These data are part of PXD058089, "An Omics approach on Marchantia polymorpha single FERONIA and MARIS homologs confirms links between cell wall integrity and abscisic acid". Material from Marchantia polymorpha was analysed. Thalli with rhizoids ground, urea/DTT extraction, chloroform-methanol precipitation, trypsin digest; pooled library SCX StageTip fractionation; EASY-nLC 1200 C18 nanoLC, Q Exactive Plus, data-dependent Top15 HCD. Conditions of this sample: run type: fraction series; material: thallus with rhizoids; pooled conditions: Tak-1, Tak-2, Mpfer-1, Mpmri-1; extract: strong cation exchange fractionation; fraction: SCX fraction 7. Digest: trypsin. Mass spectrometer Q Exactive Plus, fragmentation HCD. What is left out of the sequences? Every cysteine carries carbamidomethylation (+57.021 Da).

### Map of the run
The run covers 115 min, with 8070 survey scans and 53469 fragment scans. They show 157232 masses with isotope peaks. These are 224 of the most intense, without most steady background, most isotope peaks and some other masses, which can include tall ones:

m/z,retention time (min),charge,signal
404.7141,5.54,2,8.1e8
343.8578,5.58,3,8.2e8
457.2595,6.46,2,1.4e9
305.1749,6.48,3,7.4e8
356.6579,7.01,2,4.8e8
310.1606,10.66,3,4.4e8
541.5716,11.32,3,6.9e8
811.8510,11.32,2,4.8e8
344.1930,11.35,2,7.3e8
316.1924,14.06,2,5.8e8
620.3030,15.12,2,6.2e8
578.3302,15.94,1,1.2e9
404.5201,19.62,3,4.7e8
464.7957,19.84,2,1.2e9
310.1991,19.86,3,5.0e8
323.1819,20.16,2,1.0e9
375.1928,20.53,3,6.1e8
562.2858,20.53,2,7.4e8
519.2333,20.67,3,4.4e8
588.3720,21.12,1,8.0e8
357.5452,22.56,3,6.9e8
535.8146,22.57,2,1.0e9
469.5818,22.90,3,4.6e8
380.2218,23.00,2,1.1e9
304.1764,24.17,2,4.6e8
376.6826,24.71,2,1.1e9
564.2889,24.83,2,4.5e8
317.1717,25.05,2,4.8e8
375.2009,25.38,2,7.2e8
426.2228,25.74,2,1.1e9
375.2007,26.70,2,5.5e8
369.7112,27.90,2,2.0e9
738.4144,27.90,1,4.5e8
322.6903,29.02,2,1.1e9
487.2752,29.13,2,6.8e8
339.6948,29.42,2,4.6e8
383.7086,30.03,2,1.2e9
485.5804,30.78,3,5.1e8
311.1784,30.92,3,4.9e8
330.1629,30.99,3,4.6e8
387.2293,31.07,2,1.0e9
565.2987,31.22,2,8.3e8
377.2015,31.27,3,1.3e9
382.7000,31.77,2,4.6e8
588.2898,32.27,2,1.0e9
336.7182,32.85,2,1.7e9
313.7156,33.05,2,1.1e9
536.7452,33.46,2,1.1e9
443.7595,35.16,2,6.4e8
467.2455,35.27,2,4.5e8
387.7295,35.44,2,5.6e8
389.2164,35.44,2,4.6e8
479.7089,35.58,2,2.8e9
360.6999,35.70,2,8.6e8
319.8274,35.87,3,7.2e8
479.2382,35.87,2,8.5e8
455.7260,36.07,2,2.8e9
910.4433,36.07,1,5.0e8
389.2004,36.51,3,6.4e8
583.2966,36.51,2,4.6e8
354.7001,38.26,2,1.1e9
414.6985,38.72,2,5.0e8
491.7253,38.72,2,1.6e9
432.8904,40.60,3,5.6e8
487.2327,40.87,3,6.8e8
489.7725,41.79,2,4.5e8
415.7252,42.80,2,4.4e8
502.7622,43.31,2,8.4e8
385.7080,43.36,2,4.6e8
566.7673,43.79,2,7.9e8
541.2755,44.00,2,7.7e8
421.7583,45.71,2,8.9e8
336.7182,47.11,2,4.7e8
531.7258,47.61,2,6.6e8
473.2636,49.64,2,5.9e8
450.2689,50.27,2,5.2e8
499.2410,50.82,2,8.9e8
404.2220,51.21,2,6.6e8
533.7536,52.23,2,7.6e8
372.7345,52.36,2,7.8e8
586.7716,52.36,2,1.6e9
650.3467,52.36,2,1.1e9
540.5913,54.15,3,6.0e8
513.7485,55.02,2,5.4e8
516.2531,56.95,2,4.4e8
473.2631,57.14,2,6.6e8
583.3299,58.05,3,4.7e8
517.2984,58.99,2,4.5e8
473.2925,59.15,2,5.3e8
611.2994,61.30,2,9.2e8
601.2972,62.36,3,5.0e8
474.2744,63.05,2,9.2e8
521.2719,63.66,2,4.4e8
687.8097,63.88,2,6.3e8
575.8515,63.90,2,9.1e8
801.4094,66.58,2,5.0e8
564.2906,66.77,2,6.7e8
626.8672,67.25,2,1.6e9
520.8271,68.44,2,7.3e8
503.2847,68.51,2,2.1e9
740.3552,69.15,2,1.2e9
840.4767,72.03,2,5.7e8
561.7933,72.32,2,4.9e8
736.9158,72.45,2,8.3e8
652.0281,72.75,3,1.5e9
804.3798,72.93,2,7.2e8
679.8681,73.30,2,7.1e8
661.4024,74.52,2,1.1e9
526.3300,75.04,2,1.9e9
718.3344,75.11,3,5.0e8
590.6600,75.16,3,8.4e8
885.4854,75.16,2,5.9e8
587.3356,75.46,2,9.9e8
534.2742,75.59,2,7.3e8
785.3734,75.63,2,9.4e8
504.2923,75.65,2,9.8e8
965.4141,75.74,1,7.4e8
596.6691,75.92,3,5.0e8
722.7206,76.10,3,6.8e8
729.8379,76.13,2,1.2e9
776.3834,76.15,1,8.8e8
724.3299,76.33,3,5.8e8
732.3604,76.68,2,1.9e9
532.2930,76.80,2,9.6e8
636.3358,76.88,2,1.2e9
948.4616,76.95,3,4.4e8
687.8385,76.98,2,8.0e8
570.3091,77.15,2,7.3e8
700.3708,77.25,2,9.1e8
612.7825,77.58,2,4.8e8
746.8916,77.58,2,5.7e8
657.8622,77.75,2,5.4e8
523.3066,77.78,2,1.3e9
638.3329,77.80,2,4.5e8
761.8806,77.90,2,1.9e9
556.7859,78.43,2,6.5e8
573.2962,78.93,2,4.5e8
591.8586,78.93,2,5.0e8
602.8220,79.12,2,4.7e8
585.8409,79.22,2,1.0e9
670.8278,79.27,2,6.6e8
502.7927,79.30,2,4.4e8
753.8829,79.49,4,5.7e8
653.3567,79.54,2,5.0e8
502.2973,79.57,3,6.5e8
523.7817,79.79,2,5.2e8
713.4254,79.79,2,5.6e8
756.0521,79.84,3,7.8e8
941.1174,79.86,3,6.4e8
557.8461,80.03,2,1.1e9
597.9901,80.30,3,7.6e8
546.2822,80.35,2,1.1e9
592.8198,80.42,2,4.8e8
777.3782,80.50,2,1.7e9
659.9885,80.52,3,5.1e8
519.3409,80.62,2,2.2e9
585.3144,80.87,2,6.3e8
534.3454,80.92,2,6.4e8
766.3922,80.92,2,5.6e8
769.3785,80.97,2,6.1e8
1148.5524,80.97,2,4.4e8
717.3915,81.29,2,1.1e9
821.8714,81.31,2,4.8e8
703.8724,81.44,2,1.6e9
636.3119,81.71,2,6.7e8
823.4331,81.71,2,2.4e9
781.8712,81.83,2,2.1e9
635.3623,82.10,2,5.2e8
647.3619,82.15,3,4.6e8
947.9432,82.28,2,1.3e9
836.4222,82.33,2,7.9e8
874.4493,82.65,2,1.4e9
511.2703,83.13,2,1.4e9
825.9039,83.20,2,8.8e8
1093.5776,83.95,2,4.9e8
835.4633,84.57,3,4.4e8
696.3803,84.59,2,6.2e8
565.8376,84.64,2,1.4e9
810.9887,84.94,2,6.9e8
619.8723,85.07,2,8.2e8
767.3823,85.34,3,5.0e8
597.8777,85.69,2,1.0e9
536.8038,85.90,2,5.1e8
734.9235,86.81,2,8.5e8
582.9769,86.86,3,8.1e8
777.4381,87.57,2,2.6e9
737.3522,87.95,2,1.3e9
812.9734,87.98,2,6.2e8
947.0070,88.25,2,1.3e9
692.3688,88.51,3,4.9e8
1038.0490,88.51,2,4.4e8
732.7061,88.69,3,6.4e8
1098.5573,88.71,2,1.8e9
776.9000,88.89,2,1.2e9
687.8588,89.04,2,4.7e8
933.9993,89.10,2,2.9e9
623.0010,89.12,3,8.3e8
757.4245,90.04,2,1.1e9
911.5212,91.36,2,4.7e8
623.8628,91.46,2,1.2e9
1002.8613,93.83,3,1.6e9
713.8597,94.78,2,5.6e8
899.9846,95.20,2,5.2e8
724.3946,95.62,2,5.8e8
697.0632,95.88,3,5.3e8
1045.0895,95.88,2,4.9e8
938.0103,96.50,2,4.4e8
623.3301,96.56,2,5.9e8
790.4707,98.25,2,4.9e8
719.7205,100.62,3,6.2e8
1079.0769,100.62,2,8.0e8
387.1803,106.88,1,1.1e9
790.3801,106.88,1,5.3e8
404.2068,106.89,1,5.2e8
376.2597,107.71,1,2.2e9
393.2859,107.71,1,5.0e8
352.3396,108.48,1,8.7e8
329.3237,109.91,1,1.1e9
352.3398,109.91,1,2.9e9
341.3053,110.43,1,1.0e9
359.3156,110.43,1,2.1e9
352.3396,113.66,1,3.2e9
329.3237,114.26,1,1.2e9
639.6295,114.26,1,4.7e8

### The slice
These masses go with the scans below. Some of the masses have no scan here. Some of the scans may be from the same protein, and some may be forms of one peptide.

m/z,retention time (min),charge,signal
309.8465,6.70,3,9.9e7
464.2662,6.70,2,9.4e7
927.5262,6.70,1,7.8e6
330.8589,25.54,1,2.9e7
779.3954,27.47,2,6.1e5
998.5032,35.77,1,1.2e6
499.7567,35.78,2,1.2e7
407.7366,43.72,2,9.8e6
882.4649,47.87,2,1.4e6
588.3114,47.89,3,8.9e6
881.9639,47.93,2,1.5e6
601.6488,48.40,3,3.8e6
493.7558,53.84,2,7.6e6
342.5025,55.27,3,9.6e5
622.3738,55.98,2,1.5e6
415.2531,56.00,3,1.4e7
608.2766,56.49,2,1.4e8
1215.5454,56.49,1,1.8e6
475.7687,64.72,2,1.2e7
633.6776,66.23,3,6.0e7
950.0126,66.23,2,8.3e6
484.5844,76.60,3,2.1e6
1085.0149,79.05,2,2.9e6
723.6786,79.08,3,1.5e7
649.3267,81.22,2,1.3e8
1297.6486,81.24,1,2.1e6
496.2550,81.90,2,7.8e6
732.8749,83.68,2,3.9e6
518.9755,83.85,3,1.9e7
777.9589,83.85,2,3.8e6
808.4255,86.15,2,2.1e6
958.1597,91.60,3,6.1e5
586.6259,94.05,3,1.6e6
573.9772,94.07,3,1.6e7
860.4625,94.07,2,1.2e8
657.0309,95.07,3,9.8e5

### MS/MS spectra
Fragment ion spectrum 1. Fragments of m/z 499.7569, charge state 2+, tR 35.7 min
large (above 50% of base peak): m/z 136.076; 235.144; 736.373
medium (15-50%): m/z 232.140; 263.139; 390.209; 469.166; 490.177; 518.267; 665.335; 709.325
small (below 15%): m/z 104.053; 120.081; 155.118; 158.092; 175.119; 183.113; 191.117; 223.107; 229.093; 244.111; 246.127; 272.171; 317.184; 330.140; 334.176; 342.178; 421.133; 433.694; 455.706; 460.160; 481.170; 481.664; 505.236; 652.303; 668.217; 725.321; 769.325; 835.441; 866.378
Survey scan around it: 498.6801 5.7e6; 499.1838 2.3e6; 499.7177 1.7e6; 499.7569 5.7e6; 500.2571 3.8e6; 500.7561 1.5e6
Candidates, best first:
#1 YVAFQGTGR 99%
Source protein: UBX domain-containing protein (AXG93_3228s1040, A0A176WHI3)
Peak identities: 120.081 [imm(F)] | 136.076 [imm(Y)] | 158.092 [y1-NH3+] | 175.119 [y1+] | 232.140 [y2+] | 235.144 [a2+] | 263.139 [b2+] | 334.176 [b3+] | 390.209 [y4+] | 518.267 [y5+] | 665.335 [y6+] | 736.373 [y7+] | 835.441 [y8+]

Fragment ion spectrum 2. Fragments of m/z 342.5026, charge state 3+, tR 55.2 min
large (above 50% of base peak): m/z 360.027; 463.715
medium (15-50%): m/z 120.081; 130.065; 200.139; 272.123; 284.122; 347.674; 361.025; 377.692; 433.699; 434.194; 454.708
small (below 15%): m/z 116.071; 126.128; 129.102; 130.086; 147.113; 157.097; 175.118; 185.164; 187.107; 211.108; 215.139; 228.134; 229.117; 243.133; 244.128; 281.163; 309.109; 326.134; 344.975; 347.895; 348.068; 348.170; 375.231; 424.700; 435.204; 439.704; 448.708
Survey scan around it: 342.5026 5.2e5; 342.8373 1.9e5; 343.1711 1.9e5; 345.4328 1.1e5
Candidates, best first:
#1 VGDVIESIR with a calcium ion in place of two protons (+37.947 Da); the site is not settled 90%
Source protein: peptidylprolyl isomerase (AXG93_3818s1590, A0A176VH22)
Peak identities: 129.102 [a2+] | 157.097 [b2+] | 175.118 [y1+] | 244.128 [a3+] | 272.123 [b3+] | 375.231 [y3+] | 377.692 [y6++] | 435.204 [y7++] | 454.708 [y8-H2O++] | 463.715 [y8++]

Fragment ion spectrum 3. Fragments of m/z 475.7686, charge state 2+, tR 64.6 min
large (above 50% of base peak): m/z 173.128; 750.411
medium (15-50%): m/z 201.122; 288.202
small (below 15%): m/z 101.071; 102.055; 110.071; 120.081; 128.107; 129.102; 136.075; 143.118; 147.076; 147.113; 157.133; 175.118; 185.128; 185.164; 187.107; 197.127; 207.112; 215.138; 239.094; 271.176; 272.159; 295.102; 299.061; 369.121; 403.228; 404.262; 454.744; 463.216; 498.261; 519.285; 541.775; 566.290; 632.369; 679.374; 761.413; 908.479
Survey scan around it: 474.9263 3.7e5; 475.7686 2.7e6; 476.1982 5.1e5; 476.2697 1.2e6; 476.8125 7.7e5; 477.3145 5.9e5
Candidates, best first:
#1 TVALYDLR 65%
#2 SIALYDLR 30%
Source protein: Histone-binding protein RBBP4-like N-terminal domain-containing protein (AXG93_939s1020, A0A176VP51), if the peptide is right
Peak identities, assuming the first: 136.075 [imm(Y)] | 157.133 [int AL-CO] | 173.128 [a2+] | 175.118 [y1+] | 185.128 [int AL] | 201.122 [b2+] | 271.176 [y2-NH3+] | 272.159 [b3+] | 288.202 [y2+] | 403.228 [y3+] | 463.216 [int ALYD] | 566.290 [y4+] | 679.374 [y5+] | 750.411 [y6+]

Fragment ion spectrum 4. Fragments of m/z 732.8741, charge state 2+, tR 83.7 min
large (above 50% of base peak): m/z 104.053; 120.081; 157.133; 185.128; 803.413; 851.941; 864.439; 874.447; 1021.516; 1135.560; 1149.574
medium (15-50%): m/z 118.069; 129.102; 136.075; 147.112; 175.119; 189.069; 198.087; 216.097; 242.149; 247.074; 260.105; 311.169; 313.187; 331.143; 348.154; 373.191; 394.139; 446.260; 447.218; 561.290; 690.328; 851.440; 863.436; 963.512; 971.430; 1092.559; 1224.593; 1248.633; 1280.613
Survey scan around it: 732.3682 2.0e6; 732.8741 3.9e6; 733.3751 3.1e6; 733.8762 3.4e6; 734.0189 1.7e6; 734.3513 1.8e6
Candidates, best first:
#1 LAMGAFALEDAVEK 99%
Source protein: MICOS complex subunit MIC60 (AXG93_3818s1240, A0A176VK28)
Peak identities: 104.053 [imm(M)] | 120.081 [imm(F)] | 129.102 [y1-H2O+] | 147.112 [y1+] | 157.133 [a2+] | 185.128 [b2+] | 189.069 [int MG] | 260.105 [int AMG] | 331.143 [int AMGA] | 373.191 [b4+] | 446.260 [y4+] | 561.290 [y5+] | 690.328 [y6+] | 803.413 [y7+] | 874.447 [y8+] | 1021.516 [y9+] | 1092.559 [y10+] | 1149.574 [y11+] | 1280.613 [y12+]

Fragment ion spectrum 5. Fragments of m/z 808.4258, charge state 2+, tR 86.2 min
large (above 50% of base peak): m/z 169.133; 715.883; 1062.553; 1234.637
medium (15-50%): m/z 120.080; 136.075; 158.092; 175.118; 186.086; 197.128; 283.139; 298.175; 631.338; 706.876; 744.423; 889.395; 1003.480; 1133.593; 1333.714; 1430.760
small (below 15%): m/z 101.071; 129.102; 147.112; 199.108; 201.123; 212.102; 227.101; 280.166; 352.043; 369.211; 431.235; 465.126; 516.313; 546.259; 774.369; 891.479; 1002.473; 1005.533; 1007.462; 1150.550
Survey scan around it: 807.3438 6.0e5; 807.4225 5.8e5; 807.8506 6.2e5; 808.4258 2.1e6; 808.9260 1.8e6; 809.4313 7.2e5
Candidates, best first:
#1 NAPVTAGNFIDLVER 99%
Source protein: peptidylprolyl isomerase (AXG93_3818s1590, A0A176VH22)
Peak identities: 120.080 [imm(F)] | 158.092 [a2+] | 169.133 [int PV-CO] | 175.118 [y1+] | 186.086 [b2+] | 197.128 [int PV] | 201.123 [int VT] | 280.166 [int PVT-H2O] | 283.139 [b3+] | 298.175 [int PVT] | 369.211 [int APVT] | 516.313 [y4+] | 631.338 [y5+] | 706.876 [y13-H2O++] | 715.883 [y13++] | 744.423 [y6+] | 1005.533 [y8+] | 1062.553 [y9+] | 1133.593 [y10+] | 1234.637 [y11+] | 1333.714 [y12+] | 1430.760 [y13+]

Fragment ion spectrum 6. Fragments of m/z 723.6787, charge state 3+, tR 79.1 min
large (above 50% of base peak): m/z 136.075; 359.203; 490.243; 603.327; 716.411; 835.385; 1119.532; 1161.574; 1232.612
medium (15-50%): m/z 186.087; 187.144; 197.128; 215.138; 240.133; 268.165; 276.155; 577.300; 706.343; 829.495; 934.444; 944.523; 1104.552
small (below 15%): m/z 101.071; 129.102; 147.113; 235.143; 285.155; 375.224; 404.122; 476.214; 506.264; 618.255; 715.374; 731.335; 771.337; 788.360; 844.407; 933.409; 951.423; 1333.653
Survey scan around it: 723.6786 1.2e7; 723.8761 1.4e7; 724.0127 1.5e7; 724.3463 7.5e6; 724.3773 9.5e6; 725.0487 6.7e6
Candidates, best first:
#1 QKECLEYVGQVEEAMVEK 99%
Source protein: peptidylprolyl isomerase (AXG93_3818s1590, A0A176VH22)
Peak identities: 101.071 [a1+] | 129.102 [y1-H2O+] | 136.075 [imm(Y)] | 147.113 [y1+] | 240.133 [b2-NH3+] | 276.155 [y2+] | 285.155 [int VGQ] | 375.224 [y3+] | 476.214 [b7++] | 506.264 [y4+] | 577.300 [y5+] | 706.343 [y6+] | 771.337 [b6-NH3+] | 788.360 [b6+] | 835.385 [y7+] | 933.409 [b7-H2O+] | 951.423 [b7+] | 1119.532 [y10+]

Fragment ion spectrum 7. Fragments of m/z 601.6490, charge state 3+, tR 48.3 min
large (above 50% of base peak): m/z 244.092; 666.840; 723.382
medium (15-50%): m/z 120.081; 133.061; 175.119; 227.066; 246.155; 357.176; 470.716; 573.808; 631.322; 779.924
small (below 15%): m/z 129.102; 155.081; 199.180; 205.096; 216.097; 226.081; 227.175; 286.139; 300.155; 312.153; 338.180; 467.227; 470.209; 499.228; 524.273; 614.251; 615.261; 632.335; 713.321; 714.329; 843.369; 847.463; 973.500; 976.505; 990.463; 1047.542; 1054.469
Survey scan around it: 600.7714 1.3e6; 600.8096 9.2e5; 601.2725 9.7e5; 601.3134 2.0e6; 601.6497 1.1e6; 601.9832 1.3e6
Candidates, best first:
#1 DQILADVAESKKEEAR isolated at M+1 99%
Source protein: peptidylprolyl isomerase (AXG93_3818s1590, A0A176VH22)
Peak identities: 175.119 [y1+] | 199.180 [int IL-CO] | 216.097 [a2+] | 226.081 [b2-H2O+] | 227.066 [b2-NH3+] | 227.175 [int IL] | 244.092 [b2+] | 246.155 [y2+] | 286.139 [int ADV] | 300.155 [int LAD] | 357.176 [b3+] | 524.273 [y9++] | 573.808 [y10++] | 631.322 [y11++] | 632.335 [y5+] | 666.840 [y12++] | 723.382 [y13++] | 779.924 [y14++] | 847.463 [y7+] | 976.505 [y8+] | 1047.542 [y9+]

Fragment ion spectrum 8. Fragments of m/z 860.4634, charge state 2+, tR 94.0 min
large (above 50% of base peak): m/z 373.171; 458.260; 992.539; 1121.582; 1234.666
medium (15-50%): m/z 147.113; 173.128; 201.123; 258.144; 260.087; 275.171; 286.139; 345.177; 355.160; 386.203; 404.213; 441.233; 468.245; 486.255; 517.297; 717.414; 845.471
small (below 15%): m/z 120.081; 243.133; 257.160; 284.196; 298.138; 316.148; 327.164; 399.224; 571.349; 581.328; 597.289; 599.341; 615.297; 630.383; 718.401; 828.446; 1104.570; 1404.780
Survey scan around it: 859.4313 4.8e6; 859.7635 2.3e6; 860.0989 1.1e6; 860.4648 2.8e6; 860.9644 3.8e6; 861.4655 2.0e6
Candidates, best first:
#1 LSDGLLEFQSLLEQK 99%
Source protein: peptidylprolyl isomerase (AXG93_3818s1590, A0A176VH22)
Peak identities: 120.081 [imm(F)] | 147.113 [y1+] | 173.128 [a2+] | 201.123 [b2+] | 243.133 [int LE] | 257.160 [y2-H2O+] | 258.144 [y2-NH3+] | 260.087 [int SDG] | 275.171 [y2+] | 284.196 [int GLL] | 286.139 [int DGL] | 298.138 [b3-H2O+] | 316.148 [b3+] | 345.177 [a4+] | 355.160 [b4-H2O+] | 373.171 [b4+] | 386.203 [y3-H2O+] | 399.224 [int DGLL] | 404.213 [y3+] | 458.260 [a5+] | 468.245 [b5-H2O+] | 486.255 [b5+] | 517.297 [y4+] | 581.328 [b6-H2O+] | 599.341 [b6+] | 630.383 [y5+] | 717.414 [y6+] | 828.446 [y7-NH3+] | 845.471 [y7+] | 992.539 [y8+] | 1121.582 [y9+] | 1234.666 [y10+] | 1404.780 [y12+]

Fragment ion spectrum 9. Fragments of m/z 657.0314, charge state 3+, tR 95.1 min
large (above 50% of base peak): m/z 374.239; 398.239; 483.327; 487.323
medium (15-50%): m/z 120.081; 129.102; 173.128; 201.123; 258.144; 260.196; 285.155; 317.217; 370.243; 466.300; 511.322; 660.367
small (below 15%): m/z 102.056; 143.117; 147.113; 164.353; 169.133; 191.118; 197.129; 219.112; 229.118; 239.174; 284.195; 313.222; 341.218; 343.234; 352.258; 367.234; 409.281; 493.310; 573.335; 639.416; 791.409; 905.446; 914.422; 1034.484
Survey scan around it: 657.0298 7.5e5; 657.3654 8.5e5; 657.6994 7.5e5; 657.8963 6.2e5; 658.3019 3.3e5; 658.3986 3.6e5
Candidates, best first:
#1 TVGIPVLGVVENMSGLQQK 90%
Source protein: Cytosolic Fe-S cluster assembly factor NBP35 (NBP35, A0A176VSU4)
Peak identities: 102.056 [imm(E)] | 129.102 [y1-H2O+] | 147.113 [y1+] | 173.128 [a2+] | 201.123 [b2+] | 258.144 [b3+] | 573.335 [y5+] | 660.367 [y6+] | 791.409 [y7+] | 905.446 [y8+] | 1034.484 [y9+]

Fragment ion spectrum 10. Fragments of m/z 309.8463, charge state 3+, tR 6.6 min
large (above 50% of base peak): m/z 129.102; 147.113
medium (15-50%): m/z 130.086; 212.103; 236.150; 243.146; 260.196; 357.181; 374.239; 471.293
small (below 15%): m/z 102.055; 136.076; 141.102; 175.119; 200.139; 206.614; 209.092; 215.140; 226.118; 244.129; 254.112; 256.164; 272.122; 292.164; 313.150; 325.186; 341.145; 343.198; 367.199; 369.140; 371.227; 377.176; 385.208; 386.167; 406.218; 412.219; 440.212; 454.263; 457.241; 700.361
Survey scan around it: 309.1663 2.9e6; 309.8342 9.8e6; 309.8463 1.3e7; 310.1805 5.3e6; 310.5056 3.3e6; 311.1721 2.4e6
Candidates, best first:
#1 VKDNPNLK 99%
Source protein: peptidylprolyl isomerase (AXG93_3818s1590, A0A176VH22)
Peak identities: 129.102 [y1-H2O+] | 130.086 [y1-NH3+] | 147.113 [y1+] | 212.103 [int NP] | 236.150 [y4++] | 244.129 [int KD] | 260.196 [y2+] | 325.186 [b3-H2O+] | 343.198 [b3+] | 374.239 [y3+] | 406.218 [y7-NH3++] | 440.212 [b4-NH3+] | 454.263 [y4-NH3+] | 457.241 [b4+] | 471.293 [y4+] | 700.361 [y6+]

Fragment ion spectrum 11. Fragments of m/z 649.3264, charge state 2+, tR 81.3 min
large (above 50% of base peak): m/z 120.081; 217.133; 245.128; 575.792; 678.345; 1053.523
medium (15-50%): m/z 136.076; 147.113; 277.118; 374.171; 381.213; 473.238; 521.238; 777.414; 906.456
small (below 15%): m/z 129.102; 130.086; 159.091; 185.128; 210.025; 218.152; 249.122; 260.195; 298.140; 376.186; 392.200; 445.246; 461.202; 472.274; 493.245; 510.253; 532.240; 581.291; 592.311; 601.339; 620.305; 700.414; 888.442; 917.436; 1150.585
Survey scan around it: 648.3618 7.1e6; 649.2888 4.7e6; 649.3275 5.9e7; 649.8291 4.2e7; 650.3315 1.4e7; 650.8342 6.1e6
Candidates, best first:
#1 FPFEVPAEYAK 99%
Source protein: peptidylprolyl isomerase (AXG93_3818s1590, A0A176VH22)
Peak identities: 120.081 [imm(F)] | 129.102 [y1-H2O+] | 130.086 [y1-NH3+] | 136.076 [imm(Y)] | 147.113 [y1+] | 217.133 [a2+] | 218.152 [y2+] | 245.128 [b2+] | 249.122 [int FE-CO] | 277.118 [int FE] | 298.140 [int PAE] | 374.171 [int PFE] | 376.186 [int FEV] | 381.213 [y3+] | 392.200 [b3+] | 461.202 [int PAEY] | 473.238 [int PFEV] | 493.245 [a4+] | 510.253 [y4+] | 521.238 [b4+] | 532.240 [int PAEYA] | 575.792 [y10++] | 581.291 [y5+] | 592.311 [a5+] | 620.305 [b5+] | 678.345 [y6+] | 777.414 [y7+] | 888.442 [y8-H2O+] | 906.456 [y8+] | 917.436 [b8+] | 1053.523 [y9+] | 1150.585 [y10+]

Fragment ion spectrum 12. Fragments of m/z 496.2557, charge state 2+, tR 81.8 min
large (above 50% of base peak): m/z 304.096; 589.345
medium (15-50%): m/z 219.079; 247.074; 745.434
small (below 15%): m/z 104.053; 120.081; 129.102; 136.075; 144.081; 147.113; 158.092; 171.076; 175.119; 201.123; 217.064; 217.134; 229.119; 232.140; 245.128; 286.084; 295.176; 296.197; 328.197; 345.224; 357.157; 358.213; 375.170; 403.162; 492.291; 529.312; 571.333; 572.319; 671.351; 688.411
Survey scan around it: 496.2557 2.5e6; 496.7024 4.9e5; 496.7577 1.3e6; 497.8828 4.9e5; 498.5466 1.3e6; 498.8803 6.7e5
Candidates, best first:
#1 DMGVPFLGR 99%
Source protein: Cytosolic Fe-S cluster assembly factor NBP35 (NBP35, A0A176VSU4)
Peak identities: 104.053 [imm(M)] | 120.081 [imm(F)] | 158.092 [y1-NH3+] | 175.119 [y1+] | 217.134 [int PF-CO] | 219.079 [a2+] | 232.140 [y2+] | 245.128 [int PF] | 247.074 [b2+] | 286.084 [b3-H2O+] | 295.176 [y5++] | 304.096 [b3+] | 328.197 [y3-NH3+] | 345.224 [y3+] | 358.213 [int PFL] | 375.170 [a4+] | 403.162 [b4+] | 492.291 [y4+] | 572.319 [y5-NH3+] | 589.345 [y5+] | 688.411 [y6+] | 745.434 [y7+]

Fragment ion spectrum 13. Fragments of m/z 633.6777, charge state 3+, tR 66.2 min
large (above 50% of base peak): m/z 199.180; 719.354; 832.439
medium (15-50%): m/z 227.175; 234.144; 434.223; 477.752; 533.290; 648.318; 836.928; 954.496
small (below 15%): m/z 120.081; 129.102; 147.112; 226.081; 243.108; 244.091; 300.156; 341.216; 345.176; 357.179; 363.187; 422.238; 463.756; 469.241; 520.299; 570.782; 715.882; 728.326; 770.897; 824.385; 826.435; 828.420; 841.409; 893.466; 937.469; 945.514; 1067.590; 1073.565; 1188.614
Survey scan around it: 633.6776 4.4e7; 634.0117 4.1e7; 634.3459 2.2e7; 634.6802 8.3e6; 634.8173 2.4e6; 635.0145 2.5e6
Candidates, best first:
#1 LINQNKDQILADVAESK 99%
Source protein: peptidylprolyl isomerase (AXG93_3818s1590, A0A176VH22)
Peak identities: 129.102 [y1-H2O+] | 147.112 [y1+] | 199.180 [a2+] | 227.175 [b2+] | 234.144 [y2+] | 243.108 [int NQ] | 244.091 [int DQ] | 300.156 [int LAD] | 341.216 [b3+] | 345.176 [y3-H2O+] | 357.179 [int DQI] | 363.187 [y3+] | 434.223 [y4+] | 469.241 [b8-NH3++] | 477.752 [b8++] | 533.290 [y5+] | 648.318 [y6+] | 715.882 [y13++] | 719.354 [y7+] | 770.897 [y14-H2O++] | 826.435 [b7+] | 828.420 [y15-NH3++] | 832.439 [y8+] | 836.928 [y15++] | 893.466 [y16++] | 937.469 [b8-NH3+] | 945.514 [y9+] | 954.496 [b8+] | 1067.590 [b9+] | 1188.614 [y11+]

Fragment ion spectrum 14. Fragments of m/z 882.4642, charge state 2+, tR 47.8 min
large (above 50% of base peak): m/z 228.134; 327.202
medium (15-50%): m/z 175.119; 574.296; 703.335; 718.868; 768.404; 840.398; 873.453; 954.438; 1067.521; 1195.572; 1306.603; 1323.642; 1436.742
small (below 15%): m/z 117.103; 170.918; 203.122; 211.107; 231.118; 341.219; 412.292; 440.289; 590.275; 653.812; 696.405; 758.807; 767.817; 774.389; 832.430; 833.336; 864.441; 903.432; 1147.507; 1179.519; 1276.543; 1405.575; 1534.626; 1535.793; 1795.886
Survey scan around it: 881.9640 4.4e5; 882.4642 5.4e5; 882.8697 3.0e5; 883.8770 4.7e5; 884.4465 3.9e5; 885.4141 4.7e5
Candidates, best first:
#1 VQVIQQINHEGEVNR isolated at M+1 99%
Source protein: Histone-binding protein RBBP4-like N-terminal domain-containing protein (AXG93_939s1020, A0A176VP51)
Peak identities: 175.119 [y1+] | 211.107 [b2-NH3+] | 228.134 [b2+] | 327.202 [b3+] | 341.219 [int QVI] | 412.292 [a4+] | 440.289 [b4+] | 574.296 [y5+] | 653.812 [y11-NH3++] | 696.405 [b6+] | 703.335 [y6+] | 718.868 [y12++] | 768.404 [y13++] | 832.430 [y14++] | 840.398 [y7+] | 873.453 [p-NH3++] | 954.438 [y8+] | 1067.521 [y9+] | 1195.572 [y10+] | 1306.603 [y11-NH3+] | 1323.642 [y11+] | 1436.742 [y12+] | 1535.793 [y13+]

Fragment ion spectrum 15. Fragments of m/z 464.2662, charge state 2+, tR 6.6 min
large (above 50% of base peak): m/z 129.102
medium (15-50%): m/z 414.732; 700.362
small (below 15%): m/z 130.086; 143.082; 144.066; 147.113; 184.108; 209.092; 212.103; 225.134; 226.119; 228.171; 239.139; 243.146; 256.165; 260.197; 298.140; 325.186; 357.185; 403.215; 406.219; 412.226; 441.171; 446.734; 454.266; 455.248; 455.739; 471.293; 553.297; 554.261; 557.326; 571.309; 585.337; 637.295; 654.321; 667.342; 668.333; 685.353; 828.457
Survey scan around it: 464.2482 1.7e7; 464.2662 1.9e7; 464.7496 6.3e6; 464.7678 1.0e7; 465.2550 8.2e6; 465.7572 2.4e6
Same neutral mass as scan 10, in a different charge state and at about the same time. The peaks in common include scan 10's y1+, y2+, y4+ and y6+.
Candidates, best first:
#1 VKDNPNLK 99%
Source protein: peptidylprolyl isomerase (AXG93_3818s1590, A0A176VH22)
Peak identities: 129.102 [y1-H2O+] | 130.086 [y1-NH3+] | 147.113 [y1+] | 184.108 [int NP-CO] | 212.103 [int NP] | 228.171 [b2+] | 260.197 [y2+] | 325.186 [b3-H2O+] | 406.219 [y7-NH3++] | 414.732 [y7++] | 441.171 [int DNPN] | 454.266 [y4-NH3+] | 471.293 [y4+] | 585.337 [y5+] | 668.333 [b6+] | 700.362 [y6+] | 828.457 [y7+]

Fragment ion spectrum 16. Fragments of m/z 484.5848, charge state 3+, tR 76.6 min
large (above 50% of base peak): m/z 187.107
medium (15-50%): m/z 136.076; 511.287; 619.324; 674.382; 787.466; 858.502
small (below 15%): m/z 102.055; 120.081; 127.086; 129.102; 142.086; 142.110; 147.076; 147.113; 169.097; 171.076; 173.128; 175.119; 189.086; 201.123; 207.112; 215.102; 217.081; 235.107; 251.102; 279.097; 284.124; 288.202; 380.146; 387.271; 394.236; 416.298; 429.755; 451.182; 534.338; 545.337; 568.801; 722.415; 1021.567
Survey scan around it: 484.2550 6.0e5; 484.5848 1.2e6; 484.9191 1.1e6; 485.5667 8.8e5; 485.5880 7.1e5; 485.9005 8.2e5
Candidates, best first:
#1 DVTDYALEELRK 99%
Source protein: Cytosolic Fe-S cluster assembly factor NBP35 (NBP35, A0A176VSU4)
Peak identities: 102.055 [imm(E)] | 129.102 [y1-H2O+] | 136.076 [imm(Y)] | 147.113 [y1+] | 173.128 [int VT-CO] | 187.107 [a2+] | 189.086 [int TD-CO] | 201.123 [int VT] | 207.112 [int YA-CO] | 215.102 [b2+] | 217.081 [int TD] | 235.107 [int YA] | 251.102 [int DY-CO] | 279.097 [int DY] | 380.146 [int TDY] | 394.236 [y6++] | 416.298 [y3+] | 429.755 [y7++] | 451.182 [int TDYA] | 511.287 [y8++] | 545.337 [y4+] | 568.801 [y9++] | 619.324 [y10++] | 674.382 [y5+] | 787.466 [y6+] | 858.502 [y7+] | 1021.567 [y8+]

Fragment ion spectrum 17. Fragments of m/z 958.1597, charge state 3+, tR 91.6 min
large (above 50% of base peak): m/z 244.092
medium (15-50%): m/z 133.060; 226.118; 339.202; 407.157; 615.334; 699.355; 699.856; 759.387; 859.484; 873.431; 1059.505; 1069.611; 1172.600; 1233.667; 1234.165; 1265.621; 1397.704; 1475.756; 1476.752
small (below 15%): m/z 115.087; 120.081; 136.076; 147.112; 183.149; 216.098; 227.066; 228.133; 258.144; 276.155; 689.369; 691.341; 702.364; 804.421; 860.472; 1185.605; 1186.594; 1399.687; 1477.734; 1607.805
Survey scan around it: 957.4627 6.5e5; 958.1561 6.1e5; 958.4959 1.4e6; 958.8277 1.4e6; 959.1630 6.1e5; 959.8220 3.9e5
Candidates, best first:
#1 DQYPQVQHVGLPLPQLWNGSPLEEK 99%
Source protein: MICOS complex subunit MIC60 (AXG93_3818s1240, A0A176VK28)
Peak identities: 136.076 [imm(Y)] | 147.112 [y1+] | 216.098 [a2+] | 226.118 [int PQ] | 227.066 [b2-NH3+] | 228.133 [int QV] | 244.092 [b2+] | 258.144 [y2-H2O+] | 276.155 [y2+] | 339.202 [int LPQ] | 407.157 [b3+] | 615.334 [y5+] | 689.369 [int PQVQHV] | 699.355 [y12++] | 699.856 [y12++ iso1] | 702.364 [y6+] | 759.387 [y7+] | 804.421 [y14++] | 873.431 [y8+] | 1059.505 [y9+] | 1172.600 [y10+] | 1233.667 [y22++] | 1234.165 [y22++ iso1] | 1265.621 [b11+] | 1397.704 [y12+] | 1475.756 [b13+] | 1476.752 [b13+ iso1]

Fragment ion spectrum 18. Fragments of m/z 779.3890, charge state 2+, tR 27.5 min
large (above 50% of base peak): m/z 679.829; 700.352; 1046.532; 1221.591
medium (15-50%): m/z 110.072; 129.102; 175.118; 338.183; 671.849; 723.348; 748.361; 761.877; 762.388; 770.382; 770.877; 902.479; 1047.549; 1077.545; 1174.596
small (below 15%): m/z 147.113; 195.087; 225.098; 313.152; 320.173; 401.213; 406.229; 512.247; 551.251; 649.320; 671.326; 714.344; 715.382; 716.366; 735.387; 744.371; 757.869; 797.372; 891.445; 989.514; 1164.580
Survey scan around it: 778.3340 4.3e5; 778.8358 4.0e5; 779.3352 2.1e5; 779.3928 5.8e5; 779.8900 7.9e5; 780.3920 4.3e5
Candidates, best first:
#1 ASGPAQGSGSFGGPRPK 99%
Source protein: UBX domain-containing protein (AXG93_3228s1040, A0A176WHI3)
Peak identities: 129.102 [y1-H2O+] | 147.113 [y1+] | 313.152 [b4+] | 512.247 [b6+] | 551.251 [b7-H2O+] | 671.849 [y14++] | 700.352 [y15++] | 770.382 [p-H2O++] | 770.877 [p-NH3++] | 902.479 [y9+] | 989.514 [y10+] | 1046.532 [y11+] | 1174.596 [y12+]

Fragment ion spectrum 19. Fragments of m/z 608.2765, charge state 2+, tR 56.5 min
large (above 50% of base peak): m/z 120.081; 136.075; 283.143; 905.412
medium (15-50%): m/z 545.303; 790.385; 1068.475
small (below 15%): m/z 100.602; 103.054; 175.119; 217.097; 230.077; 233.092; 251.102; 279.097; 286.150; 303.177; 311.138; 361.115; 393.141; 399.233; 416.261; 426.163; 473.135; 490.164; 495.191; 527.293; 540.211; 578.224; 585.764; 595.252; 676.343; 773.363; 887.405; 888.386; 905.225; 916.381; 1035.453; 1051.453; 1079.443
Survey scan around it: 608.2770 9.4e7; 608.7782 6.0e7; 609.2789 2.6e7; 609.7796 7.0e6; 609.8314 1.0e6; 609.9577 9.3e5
Candidates, best first:
#1 FYDNMEIQR 99%
Source protein: peptidylprolyl isomerase (AXG93_3818s1590, A0A176VH22)
Peak identities: 120.081 [imm(F)] | 136.075 [imm(Y)] | 175.119 [y1+] | 230.077 [int DN] | 251.102 [int YD-CO] | 279.097 [int YD] | 283.143 [a2+] | 286.150 [y2-NH3+] | 303.177 [y2+] | 311.138 [b2+] | 361.115 [int DNM] | 393.141 [int YDN] | 399.233 [y3-NH3+] | 416.261 [y3+] | 426.163 [b3+] | 527.293 [y4-H2O+] | 540.211 [b4+] | 545.303 [y4+] | 676.343 [y5+] | 773.363 [y6-NH3+] | 790.385 [y6+] | 887.405 [y7-H2O+] | 888.386 [y7-NH3+] | 905.412 [y7+] | 1051.453 [y8-NH3+] | 1068.475 [y8+]

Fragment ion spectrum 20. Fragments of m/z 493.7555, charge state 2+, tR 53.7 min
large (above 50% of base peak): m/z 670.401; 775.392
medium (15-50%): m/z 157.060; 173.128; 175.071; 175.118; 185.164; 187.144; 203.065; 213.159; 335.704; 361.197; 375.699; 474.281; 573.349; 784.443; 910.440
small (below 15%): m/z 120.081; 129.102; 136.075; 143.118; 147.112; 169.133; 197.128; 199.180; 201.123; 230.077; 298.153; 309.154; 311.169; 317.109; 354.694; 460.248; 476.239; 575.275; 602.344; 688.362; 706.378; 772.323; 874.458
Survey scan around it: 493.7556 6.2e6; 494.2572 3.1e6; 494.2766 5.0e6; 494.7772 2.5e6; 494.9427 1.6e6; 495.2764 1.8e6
Candidates, best first:
#1 SDNPVIWR 99%
Source protein: Cytosolic Fe-S cluster assembly factor NBP35 (NBP35, A0A176VSU4)
Peak identities: 169.133 [int PV-CO] | 175.071 [a2+] | 175.118 [y1+] | 197.128 [int PV] | 203.065 [b2+] | 230.077 [int DN] | 311.169 [int NPV] | 317.109 [b3+] | 335.704 [y5++] | 361.197 [y2+] | 474.281 [y3+] | 573.349 [y4+] | 670.401 [y5+] | 784.443 [y6+]
Likely interfering peptide: IVSLDVEGR [z=2] - 213.159 [b2+] | 460.248 [y4+] | 575.275 [y5+] | 688.362 [y6+] | 775.392 [y7+] | 874.458 [y8+]

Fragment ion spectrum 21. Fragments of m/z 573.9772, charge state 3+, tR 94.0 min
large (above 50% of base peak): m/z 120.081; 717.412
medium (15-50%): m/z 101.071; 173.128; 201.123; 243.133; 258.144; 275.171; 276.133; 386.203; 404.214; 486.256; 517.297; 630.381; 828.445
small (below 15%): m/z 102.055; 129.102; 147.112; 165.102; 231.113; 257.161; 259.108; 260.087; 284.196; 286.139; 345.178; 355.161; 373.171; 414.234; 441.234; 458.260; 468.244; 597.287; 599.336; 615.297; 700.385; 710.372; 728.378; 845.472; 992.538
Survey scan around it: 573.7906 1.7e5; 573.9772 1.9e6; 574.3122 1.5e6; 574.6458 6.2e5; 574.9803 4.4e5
The same neutral mass as scan 8, at another charge and at about the same time. Recurring here: that scan's y1+, y2+, y3+, y4+, y5+, y6+, y7+ and y8+.
Candidates, best first:
#1 LSDGLLEFQSLLEQK 99%
Source protein: peptidylprolyl isomerase (AXG93_3818s1590, A0A176VH22)
Peak identities: 101.071 [imm(Q)] | 102.055 [imm(E)] | 120.081 [imm(F)] | 129.102 [y1-H2O+] | 147.112 [y1+] | 173.128 [a2+] | 201.123 [b2+] | 243.133 [int LE] | 257.161 [y2-H2O+] | 258.144 [y2-NH3+] | 260.087 [int SDG] | 275.171 [y2+] | 276.133 [int FQ] | 284.196 [int GLL] | 286.139 [int DGL] | 345.178 [a4+] | 355.161 [b4-H2O+] | 373.171 [b4+] | 386.203 [y3-H2O+] | 404.214 [y3+] | 414.234 [y7-H2O++] | 458.260 [a5+] | 468.244 [b5-H2O+] | 486.256 [b5+] | 517.297 [y4+] | 599.336 [b6+] | 630.381 [y5+] | 700.385 [y6-NH3+] | 710.372 [b7-H2O+] | 717.412 [y6+] | 728.378 [b7+] | 828.445 [y7-NH3+] | 845.472 [y7+] | 992.538 [y8+]

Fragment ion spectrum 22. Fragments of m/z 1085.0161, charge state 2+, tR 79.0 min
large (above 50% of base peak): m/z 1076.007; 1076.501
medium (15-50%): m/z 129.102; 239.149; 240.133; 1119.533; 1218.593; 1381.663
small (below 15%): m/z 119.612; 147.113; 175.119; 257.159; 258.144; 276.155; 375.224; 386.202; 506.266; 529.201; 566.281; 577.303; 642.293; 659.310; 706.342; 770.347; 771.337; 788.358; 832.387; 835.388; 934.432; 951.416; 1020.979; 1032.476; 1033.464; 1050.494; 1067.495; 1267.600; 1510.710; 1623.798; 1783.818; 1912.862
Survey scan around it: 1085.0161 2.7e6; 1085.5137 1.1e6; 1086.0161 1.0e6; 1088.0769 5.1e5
Same neutral mass as scan 6, in a different charge state and at about the same time. The peaks in common include that scan's y1+, y2+, y3+, y4+, y5+, y6+, y7+ and y10+.
Candidates, best first:
#1 QKECLEYVGQVEEAMVEK 99%
Source protein: peptidylprolyl isomerase (AXG93_3818s1590, A0A176VH22)
Peak identities: 129.102 [y1-H2O+] | 147.113 [y1+] | 239.149 [b2-H2O+] | 240.133 [b2-NH3+] | 257.159 [b2+] | 258.144 [y2-H2O+] | 276.155 [y2+] | 375.224 [y3+] | 386.202 [b3+] | 506.266 [y4+] | 529.201 [b4-NH3+] | 577.303 [y5+] | 642.293 [b5-NH3+] | 659.310 [b5+] | 706.342 [y6+] | 770.347 [b6-H2O+] | 771.337 [b6-NH3+] | 788.358 [b6+] | 832.387 [b14++] | 835.388 [y7+] | 951.416 [b7+] | 1020.979 [y17++] | 1032.476 [b8-H2O+] | 1033.464 [b8-NH3+] | 1050.494 [b8+] | 1076.007 [p-H2O++] | 1076.501 [p-NH3++] | 1119.533 [y10+] | 1218.593 [y11+] | 1381.663 [y12+] | 1510.710 [y13+] | 1623.798 [y14+] | 1783.818 [y15+] | 1912.862 [y16+]

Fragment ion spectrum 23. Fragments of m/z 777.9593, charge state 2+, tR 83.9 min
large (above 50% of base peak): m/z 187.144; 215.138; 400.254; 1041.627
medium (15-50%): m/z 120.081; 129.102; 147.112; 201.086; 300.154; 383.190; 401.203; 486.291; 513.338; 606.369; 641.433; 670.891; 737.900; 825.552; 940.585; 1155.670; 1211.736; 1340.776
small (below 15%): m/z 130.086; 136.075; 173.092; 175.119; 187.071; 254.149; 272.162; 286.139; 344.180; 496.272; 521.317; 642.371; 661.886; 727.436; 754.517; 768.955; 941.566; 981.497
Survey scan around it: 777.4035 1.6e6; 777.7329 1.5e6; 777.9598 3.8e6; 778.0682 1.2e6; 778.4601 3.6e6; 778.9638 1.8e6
Candidates, best first:
#1 TLEGITDALKLPGVK 99%
Source protein: peptidylprolyl isomerase (AXG93_3818s1590, A0A176VH22)
Peak identities: 129.102 [y1-H2O+] | 130.086 [y1-NH3+] | 147.112 [y1+] | 187.071 [int EG] | 187.144 [a2+] | 215.138 [b2+] | 254.149 [int PGV] | 272.162 [int GIT] | 300.154 [int LEG] | 344.180 [b3+] | 383.190 [b4-H2O+] | 400.254 [y4+] | 401.203 [b4+] | 496.272 [b5-H2O+] | 513.338 [y5+] | 521.317 [y10++] | 606.369 [y12++] | 641.433 [y6+] | 661.886 [y13-H2O++] | 670.891 [y13++] | 727.436 [y14++] | 754.517 [y7+] | 768.955 [p-H2O++] | 825.552 [y8+] | 940.585 [y9+] | 1041.627 [y10+] | 1155.670 [b11+] | 1211.736 [y12+] | 1340.776 [y13+]

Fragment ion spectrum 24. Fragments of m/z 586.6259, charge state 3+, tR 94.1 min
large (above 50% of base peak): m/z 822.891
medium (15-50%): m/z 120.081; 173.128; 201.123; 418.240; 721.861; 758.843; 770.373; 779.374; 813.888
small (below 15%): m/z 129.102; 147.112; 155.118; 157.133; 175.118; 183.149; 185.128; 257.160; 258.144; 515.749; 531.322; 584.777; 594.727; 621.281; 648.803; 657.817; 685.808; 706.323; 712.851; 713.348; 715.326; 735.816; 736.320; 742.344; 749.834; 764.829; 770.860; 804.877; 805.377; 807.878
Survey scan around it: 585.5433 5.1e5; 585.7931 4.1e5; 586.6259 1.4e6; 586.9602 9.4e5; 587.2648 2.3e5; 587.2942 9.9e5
Candidates, best first: no confident match

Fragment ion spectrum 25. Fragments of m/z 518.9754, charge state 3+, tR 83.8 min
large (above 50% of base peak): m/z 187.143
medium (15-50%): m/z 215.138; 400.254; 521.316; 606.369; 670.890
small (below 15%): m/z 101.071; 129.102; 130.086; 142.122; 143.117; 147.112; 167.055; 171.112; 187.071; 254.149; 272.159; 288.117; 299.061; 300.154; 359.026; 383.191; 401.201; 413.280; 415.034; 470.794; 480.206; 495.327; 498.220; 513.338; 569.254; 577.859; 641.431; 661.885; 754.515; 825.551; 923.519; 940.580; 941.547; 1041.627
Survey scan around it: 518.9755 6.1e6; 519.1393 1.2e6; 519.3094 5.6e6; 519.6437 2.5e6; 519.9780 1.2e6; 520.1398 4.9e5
The same neutral mass as scan 23, at another charge and at about the same time. The peaks in common include scan 23's y6+, y7+, y8+, y9+, y10+, y10++, y12++ and y13++.
Candidates, best first:
#1 TLEGITDALKLPGVK 99%
Source protein: peptidylprolyl isomerase (AXG93_3818s1590, A0A176VH22)
Peak identities: 129.102 [y1-H2O+] | 130.086 [y1-NH3+] | 143.117 [int GI-CO] | 147.112 [y1+] | 171.112 [int GI] | 187.071 [int EG] | 187.143 [a2+] | 215.138 [b2+] | 254.149 [int PGV] | 272.159 [int GIT] | 288.117 [int TDA] | 300.154 [int LEG] | 383.191 [b4-H2O+] | 400.254 [y4+] | 401.201 [b4+] | 413.280 [y8++] | 470.794 [y9++] | 513.338 [y5+] | 521.316 [y10++] | 577.859 [y11++] | 606.369 [y12++] | 641.431 [y6+] | 661.885 [y13-H2O++] | 670.890 [y13++] | 754.515 [y7+] | 825.551 [y8+] | 940.580 [y9+] | 1041.627 [y10+]

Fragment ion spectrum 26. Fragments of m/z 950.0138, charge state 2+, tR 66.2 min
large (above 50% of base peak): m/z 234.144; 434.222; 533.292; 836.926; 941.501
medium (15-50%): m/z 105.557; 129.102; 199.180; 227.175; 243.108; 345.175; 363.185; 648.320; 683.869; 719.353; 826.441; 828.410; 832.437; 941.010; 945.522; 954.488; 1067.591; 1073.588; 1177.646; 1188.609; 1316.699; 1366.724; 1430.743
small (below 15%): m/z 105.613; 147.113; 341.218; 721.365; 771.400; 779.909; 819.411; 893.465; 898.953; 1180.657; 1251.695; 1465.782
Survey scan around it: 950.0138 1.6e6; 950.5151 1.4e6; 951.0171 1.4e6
The same neutral mass as scan 13, in a different charge state and at about the same time. Recurring here: scan 13's y5+, y6+, y7+, y8+, y9+, y11+, y15++ and y16++.
Candidates, best first:
#1 LINQNKDQILADVAESK 99%
Source protein: peptidylprolyl isomerase (AXG93_3818s1590, A0A176VH22)
Peak identities: 129.102 [y1-H2O+] | 147.113 [y1+] | 199.180 [a2+] | 227.175 [b2+] | 234.144 [y2+] | 243.108 [int NQ] | 341.218 [b3+] | 345.175 [y3-H2O+] | 363.185 [y3+] | 434.222 [y4+] | 533.292 [y5+] | 648.320 [y6+] | 683.869 [b12++] | 719.353 [y7+] | 771.400 [y14-NH3++] | 779.909 [y14++] | 826.441 [b7+] | 828.410 [y15-NH3++] | 832.437 [y8+] | 836.926 [y15++] | 893.465 [y16++] | 941.010 [p-H2O++] | 941.501 [p-NH3++] | 945.522 [y9+] | 954.488 [b8+] | 1067.591 [b9+] | 1073.588 [y10+] | 1180.657 [b10+] | 1188.609 [y11+] | 1251.695 [b11+] | 1316.699 [y12+] | 1366.724 [b12+] | 1430.743 [y13+] | 1465.782 [b13+]

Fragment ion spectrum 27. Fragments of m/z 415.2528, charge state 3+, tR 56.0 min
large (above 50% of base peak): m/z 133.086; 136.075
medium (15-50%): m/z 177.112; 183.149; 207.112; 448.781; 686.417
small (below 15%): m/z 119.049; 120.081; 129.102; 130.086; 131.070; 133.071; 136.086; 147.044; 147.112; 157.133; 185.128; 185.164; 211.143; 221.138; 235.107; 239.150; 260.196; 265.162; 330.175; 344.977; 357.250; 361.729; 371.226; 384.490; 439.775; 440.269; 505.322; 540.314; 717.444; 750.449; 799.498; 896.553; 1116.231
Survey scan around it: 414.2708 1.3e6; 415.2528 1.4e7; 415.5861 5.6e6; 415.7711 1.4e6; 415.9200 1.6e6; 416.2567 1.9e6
Candidates, best first:
#1 YALPISNKPIK 99%
Source protein: peptidylprolyl isomerase (AXG93_3818s1590, A0A176VH22)
Peak identities: 129.102 [y1-H2O+] | 130.086 [y1-NH3+] | 136.075 [imm(Y)] | 147.112 [y1+] | 157.133 [int AL-CO] | 183.149 [int LP-CO] | 185.128 [int AL] | 207.112 [a2+] | 211.143 [int LP] | 235.107 [b2+] | 260.196 [y2+] | 330.175 [int SNK] | 357.250 [y3+] | 439.775 [y8-H2O++] | 440.269 [y8-NH3++] | 448.781 [y8++] | 505.322 [y9++] | 540.314 [b5-H2O+] | 686.417 [y6+] | 799.498 [y7+] | 896.553 [y8+]

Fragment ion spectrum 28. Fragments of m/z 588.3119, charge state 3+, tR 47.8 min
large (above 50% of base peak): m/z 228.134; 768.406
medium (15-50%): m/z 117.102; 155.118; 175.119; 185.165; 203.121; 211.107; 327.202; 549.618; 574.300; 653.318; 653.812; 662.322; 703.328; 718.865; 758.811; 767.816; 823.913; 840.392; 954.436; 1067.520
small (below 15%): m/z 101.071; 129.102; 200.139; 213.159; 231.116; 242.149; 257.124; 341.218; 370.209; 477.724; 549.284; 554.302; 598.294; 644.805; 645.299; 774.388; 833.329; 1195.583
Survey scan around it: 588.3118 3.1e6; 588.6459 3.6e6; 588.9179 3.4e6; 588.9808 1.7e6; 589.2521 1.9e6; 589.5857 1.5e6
Candidates, best first:
#1 VQVIQQINHEGEVNR 99%
Source protein: Histone-binding protein RBBP4-like N-terminal domain-containing protein (AXG93_939s1020, A0A176VP51)
Peak identities: 101.071 [imm(Q)] | 175.119 [y1+] | 185.165 [int VI-CO] | 200.139 [a2+] | 211.107 [b2-NH3+] | 213.159 [int VI] | 228.134 [b2+] | 242.149 [int IQ] | 257.124 [int QQ] | 327.202 [b3+] | 341.218 [int QVI] | 370.209 [int IQQ] | 477.724 [y8++] | 598.294 [y10++] | 653.318 [y11-H2O++] | 653.812 [y11-NH3++] | 662.322 [y11++] | 718.865 [y12++] | 768.406 [y13++] | 823.913 [y14-NH3++] | 840.392 [y7+] | 954.436 [y8+] | 1067.520 [y9+] | 1195.583 [y10+]

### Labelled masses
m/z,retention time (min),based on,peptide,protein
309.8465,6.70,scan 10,VKDNPNLK,peptidylprolyl isomerase (A0A176VH22)
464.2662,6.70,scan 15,VKDNPNLK,peptidylprolyl isomerase (A0A176VH22)
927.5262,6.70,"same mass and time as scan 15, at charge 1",VKDNPNLK,peptidylprolyl isomerase (A0A176VH22)
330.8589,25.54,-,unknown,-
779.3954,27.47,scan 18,ASGPAQGSGSFGGPRPK,UBX domain-containing protein (A0A176WHI3)
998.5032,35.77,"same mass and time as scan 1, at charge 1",YVAFQGTGR,UBX domain-containing protein (A0A176WHI3)
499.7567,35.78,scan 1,YVAFQGTGR,UBX domain-containing protein (A0A176WHI3)
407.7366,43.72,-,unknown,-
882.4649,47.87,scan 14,VQVIQQINHEGEVNR isolated at M+1,Histone-binding protein RBBP4-like N-terminal domain-containing protein (A0A176VP51)
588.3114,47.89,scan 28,VQVIQQINHEGEVNR,Histone-binding protein RBBP4-like N-terminal domain-containing protein (A0A176VP51)
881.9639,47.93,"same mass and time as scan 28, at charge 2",VQVIQQINHEGEVNR,Histone-binding protein RBBP4-like N-terminal domain-containing protein (A0A176VP51)
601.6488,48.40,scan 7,DQILADVAESKKEEAR isolated at M+1,peptidylprolyl isomerase (A0A176VH22)
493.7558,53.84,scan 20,SDNPVIWR,NBP35
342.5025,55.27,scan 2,"VGDVIESIR plus a calcium ion in place of two protons (+37.947 Da), site not determined",peptidylprolyl isomerase (A0A176VH22)
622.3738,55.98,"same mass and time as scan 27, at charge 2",YALPISNKPIK,peptidylprolyl isomerase (A0A176VH22)
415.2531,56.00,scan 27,YALPISNKPIK,peptidylprolyl isomerase (A0A176VH22)
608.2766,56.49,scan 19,FYDNMEIQR,peptidylprolyl isomerase (A0A176VH22)
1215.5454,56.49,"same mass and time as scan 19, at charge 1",FYDNMEIQR,peptidylprolyl isomerase (A0A176VH22)
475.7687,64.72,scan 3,TVALYDLR (uncertain),"Histone-binding protein RBBP4-like N-terminal domain-containing protein (A0A176VP51), if the peptide is right"
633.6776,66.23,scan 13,LINQNKDQILADVAESK,peptidylprolyl isomerase (A0A176VH22)
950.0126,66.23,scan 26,LINQNKDQILADVAESK,peptidylprolyl isomerase (A0A176VH22)
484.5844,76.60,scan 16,DVTDYALEELRK,NBP35
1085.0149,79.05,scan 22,QKECLEYVGQVEEAMVEK,peptidylprolyl isomerase (A0A176VH22)
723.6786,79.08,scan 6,QKECLEYVGQVEEAMVEK,peptidylprolyl isomerase (A0A176VH22)
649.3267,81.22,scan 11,FPFEVPAEYAK,peptidylprolyl isomerase (A0A176VH22)
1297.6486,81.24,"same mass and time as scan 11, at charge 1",FPFEVPAEYAK,peptidylprolyl isomerase (A0A176VH22)
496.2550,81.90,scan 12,DMGVPFLGR,NBP35
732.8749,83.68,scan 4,LAMGAFALEDAVEK,MICOS complex subunit MIC60 (A0A176VK28)
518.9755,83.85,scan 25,TLEGITDALKLPGVK,peptidylprolyl isomerase (A0A176VH22)
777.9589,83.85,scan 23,TLEGITDALKLPGVK,peptidylprolyl isomerase (A0A176VH22)
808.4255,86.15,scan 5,NAPVTAGNFIDLVER,peptidylprolyl isomerase (A0A176VH22)
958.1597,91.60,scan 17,DQYPQVQHVGLPLPQLWNGSPLEEK,MICOS complex subunit MIC60 (A0A176VK28)
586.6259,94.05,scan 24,unknown,-
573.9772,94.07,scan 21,LSDGLLEFQSLLEQK,peptidylprolyl isomerase (A0A176VH22)
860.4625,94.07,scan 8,LSDGLLEFQSLLEQK,peptidylprolyl isomerase (A0A176VH22)
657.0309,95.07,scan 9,TVGIPVLGVVENMSGLQQK,NBP35

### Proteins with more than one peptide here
- Scans 1 and 18: 2 peptides of UBX domain-containing protein (AXG93_3228s1040, A0A176WHI3). These scans cover residues 162-178 and 366-374 of its 502 residues.
- Scans 2, 5, 6, 7, 8, 10, 11, 13, 15, 19, 21, 22, 23, 25, 26 and 27: 11 peptides of peptidylprolyl isomerase (AXG93_3818s1590, A0A176VH22). These scans cover residues 165-175, 180-194, 209-230, 236-250, 259-287, 303-310, 322-336, 338-346 and 468-476 of its 494 residues.
- Scans 4 and 17: 2 peptides of MICOS complex subunit MIC60 (AXG93_3818s1240, A0A176VK28). These scans cover residues 90-114 and 541-554 of its 740 residues.
- Scans 9, 12, 16 and 20: 4 peptides of Cytosolic Fe-S cluster assembly factor NBP35 (NBP35, A0A176VSU4). These scans cover residues 153-160, 233-251, 268-279 and 306-314 of its 360 residues.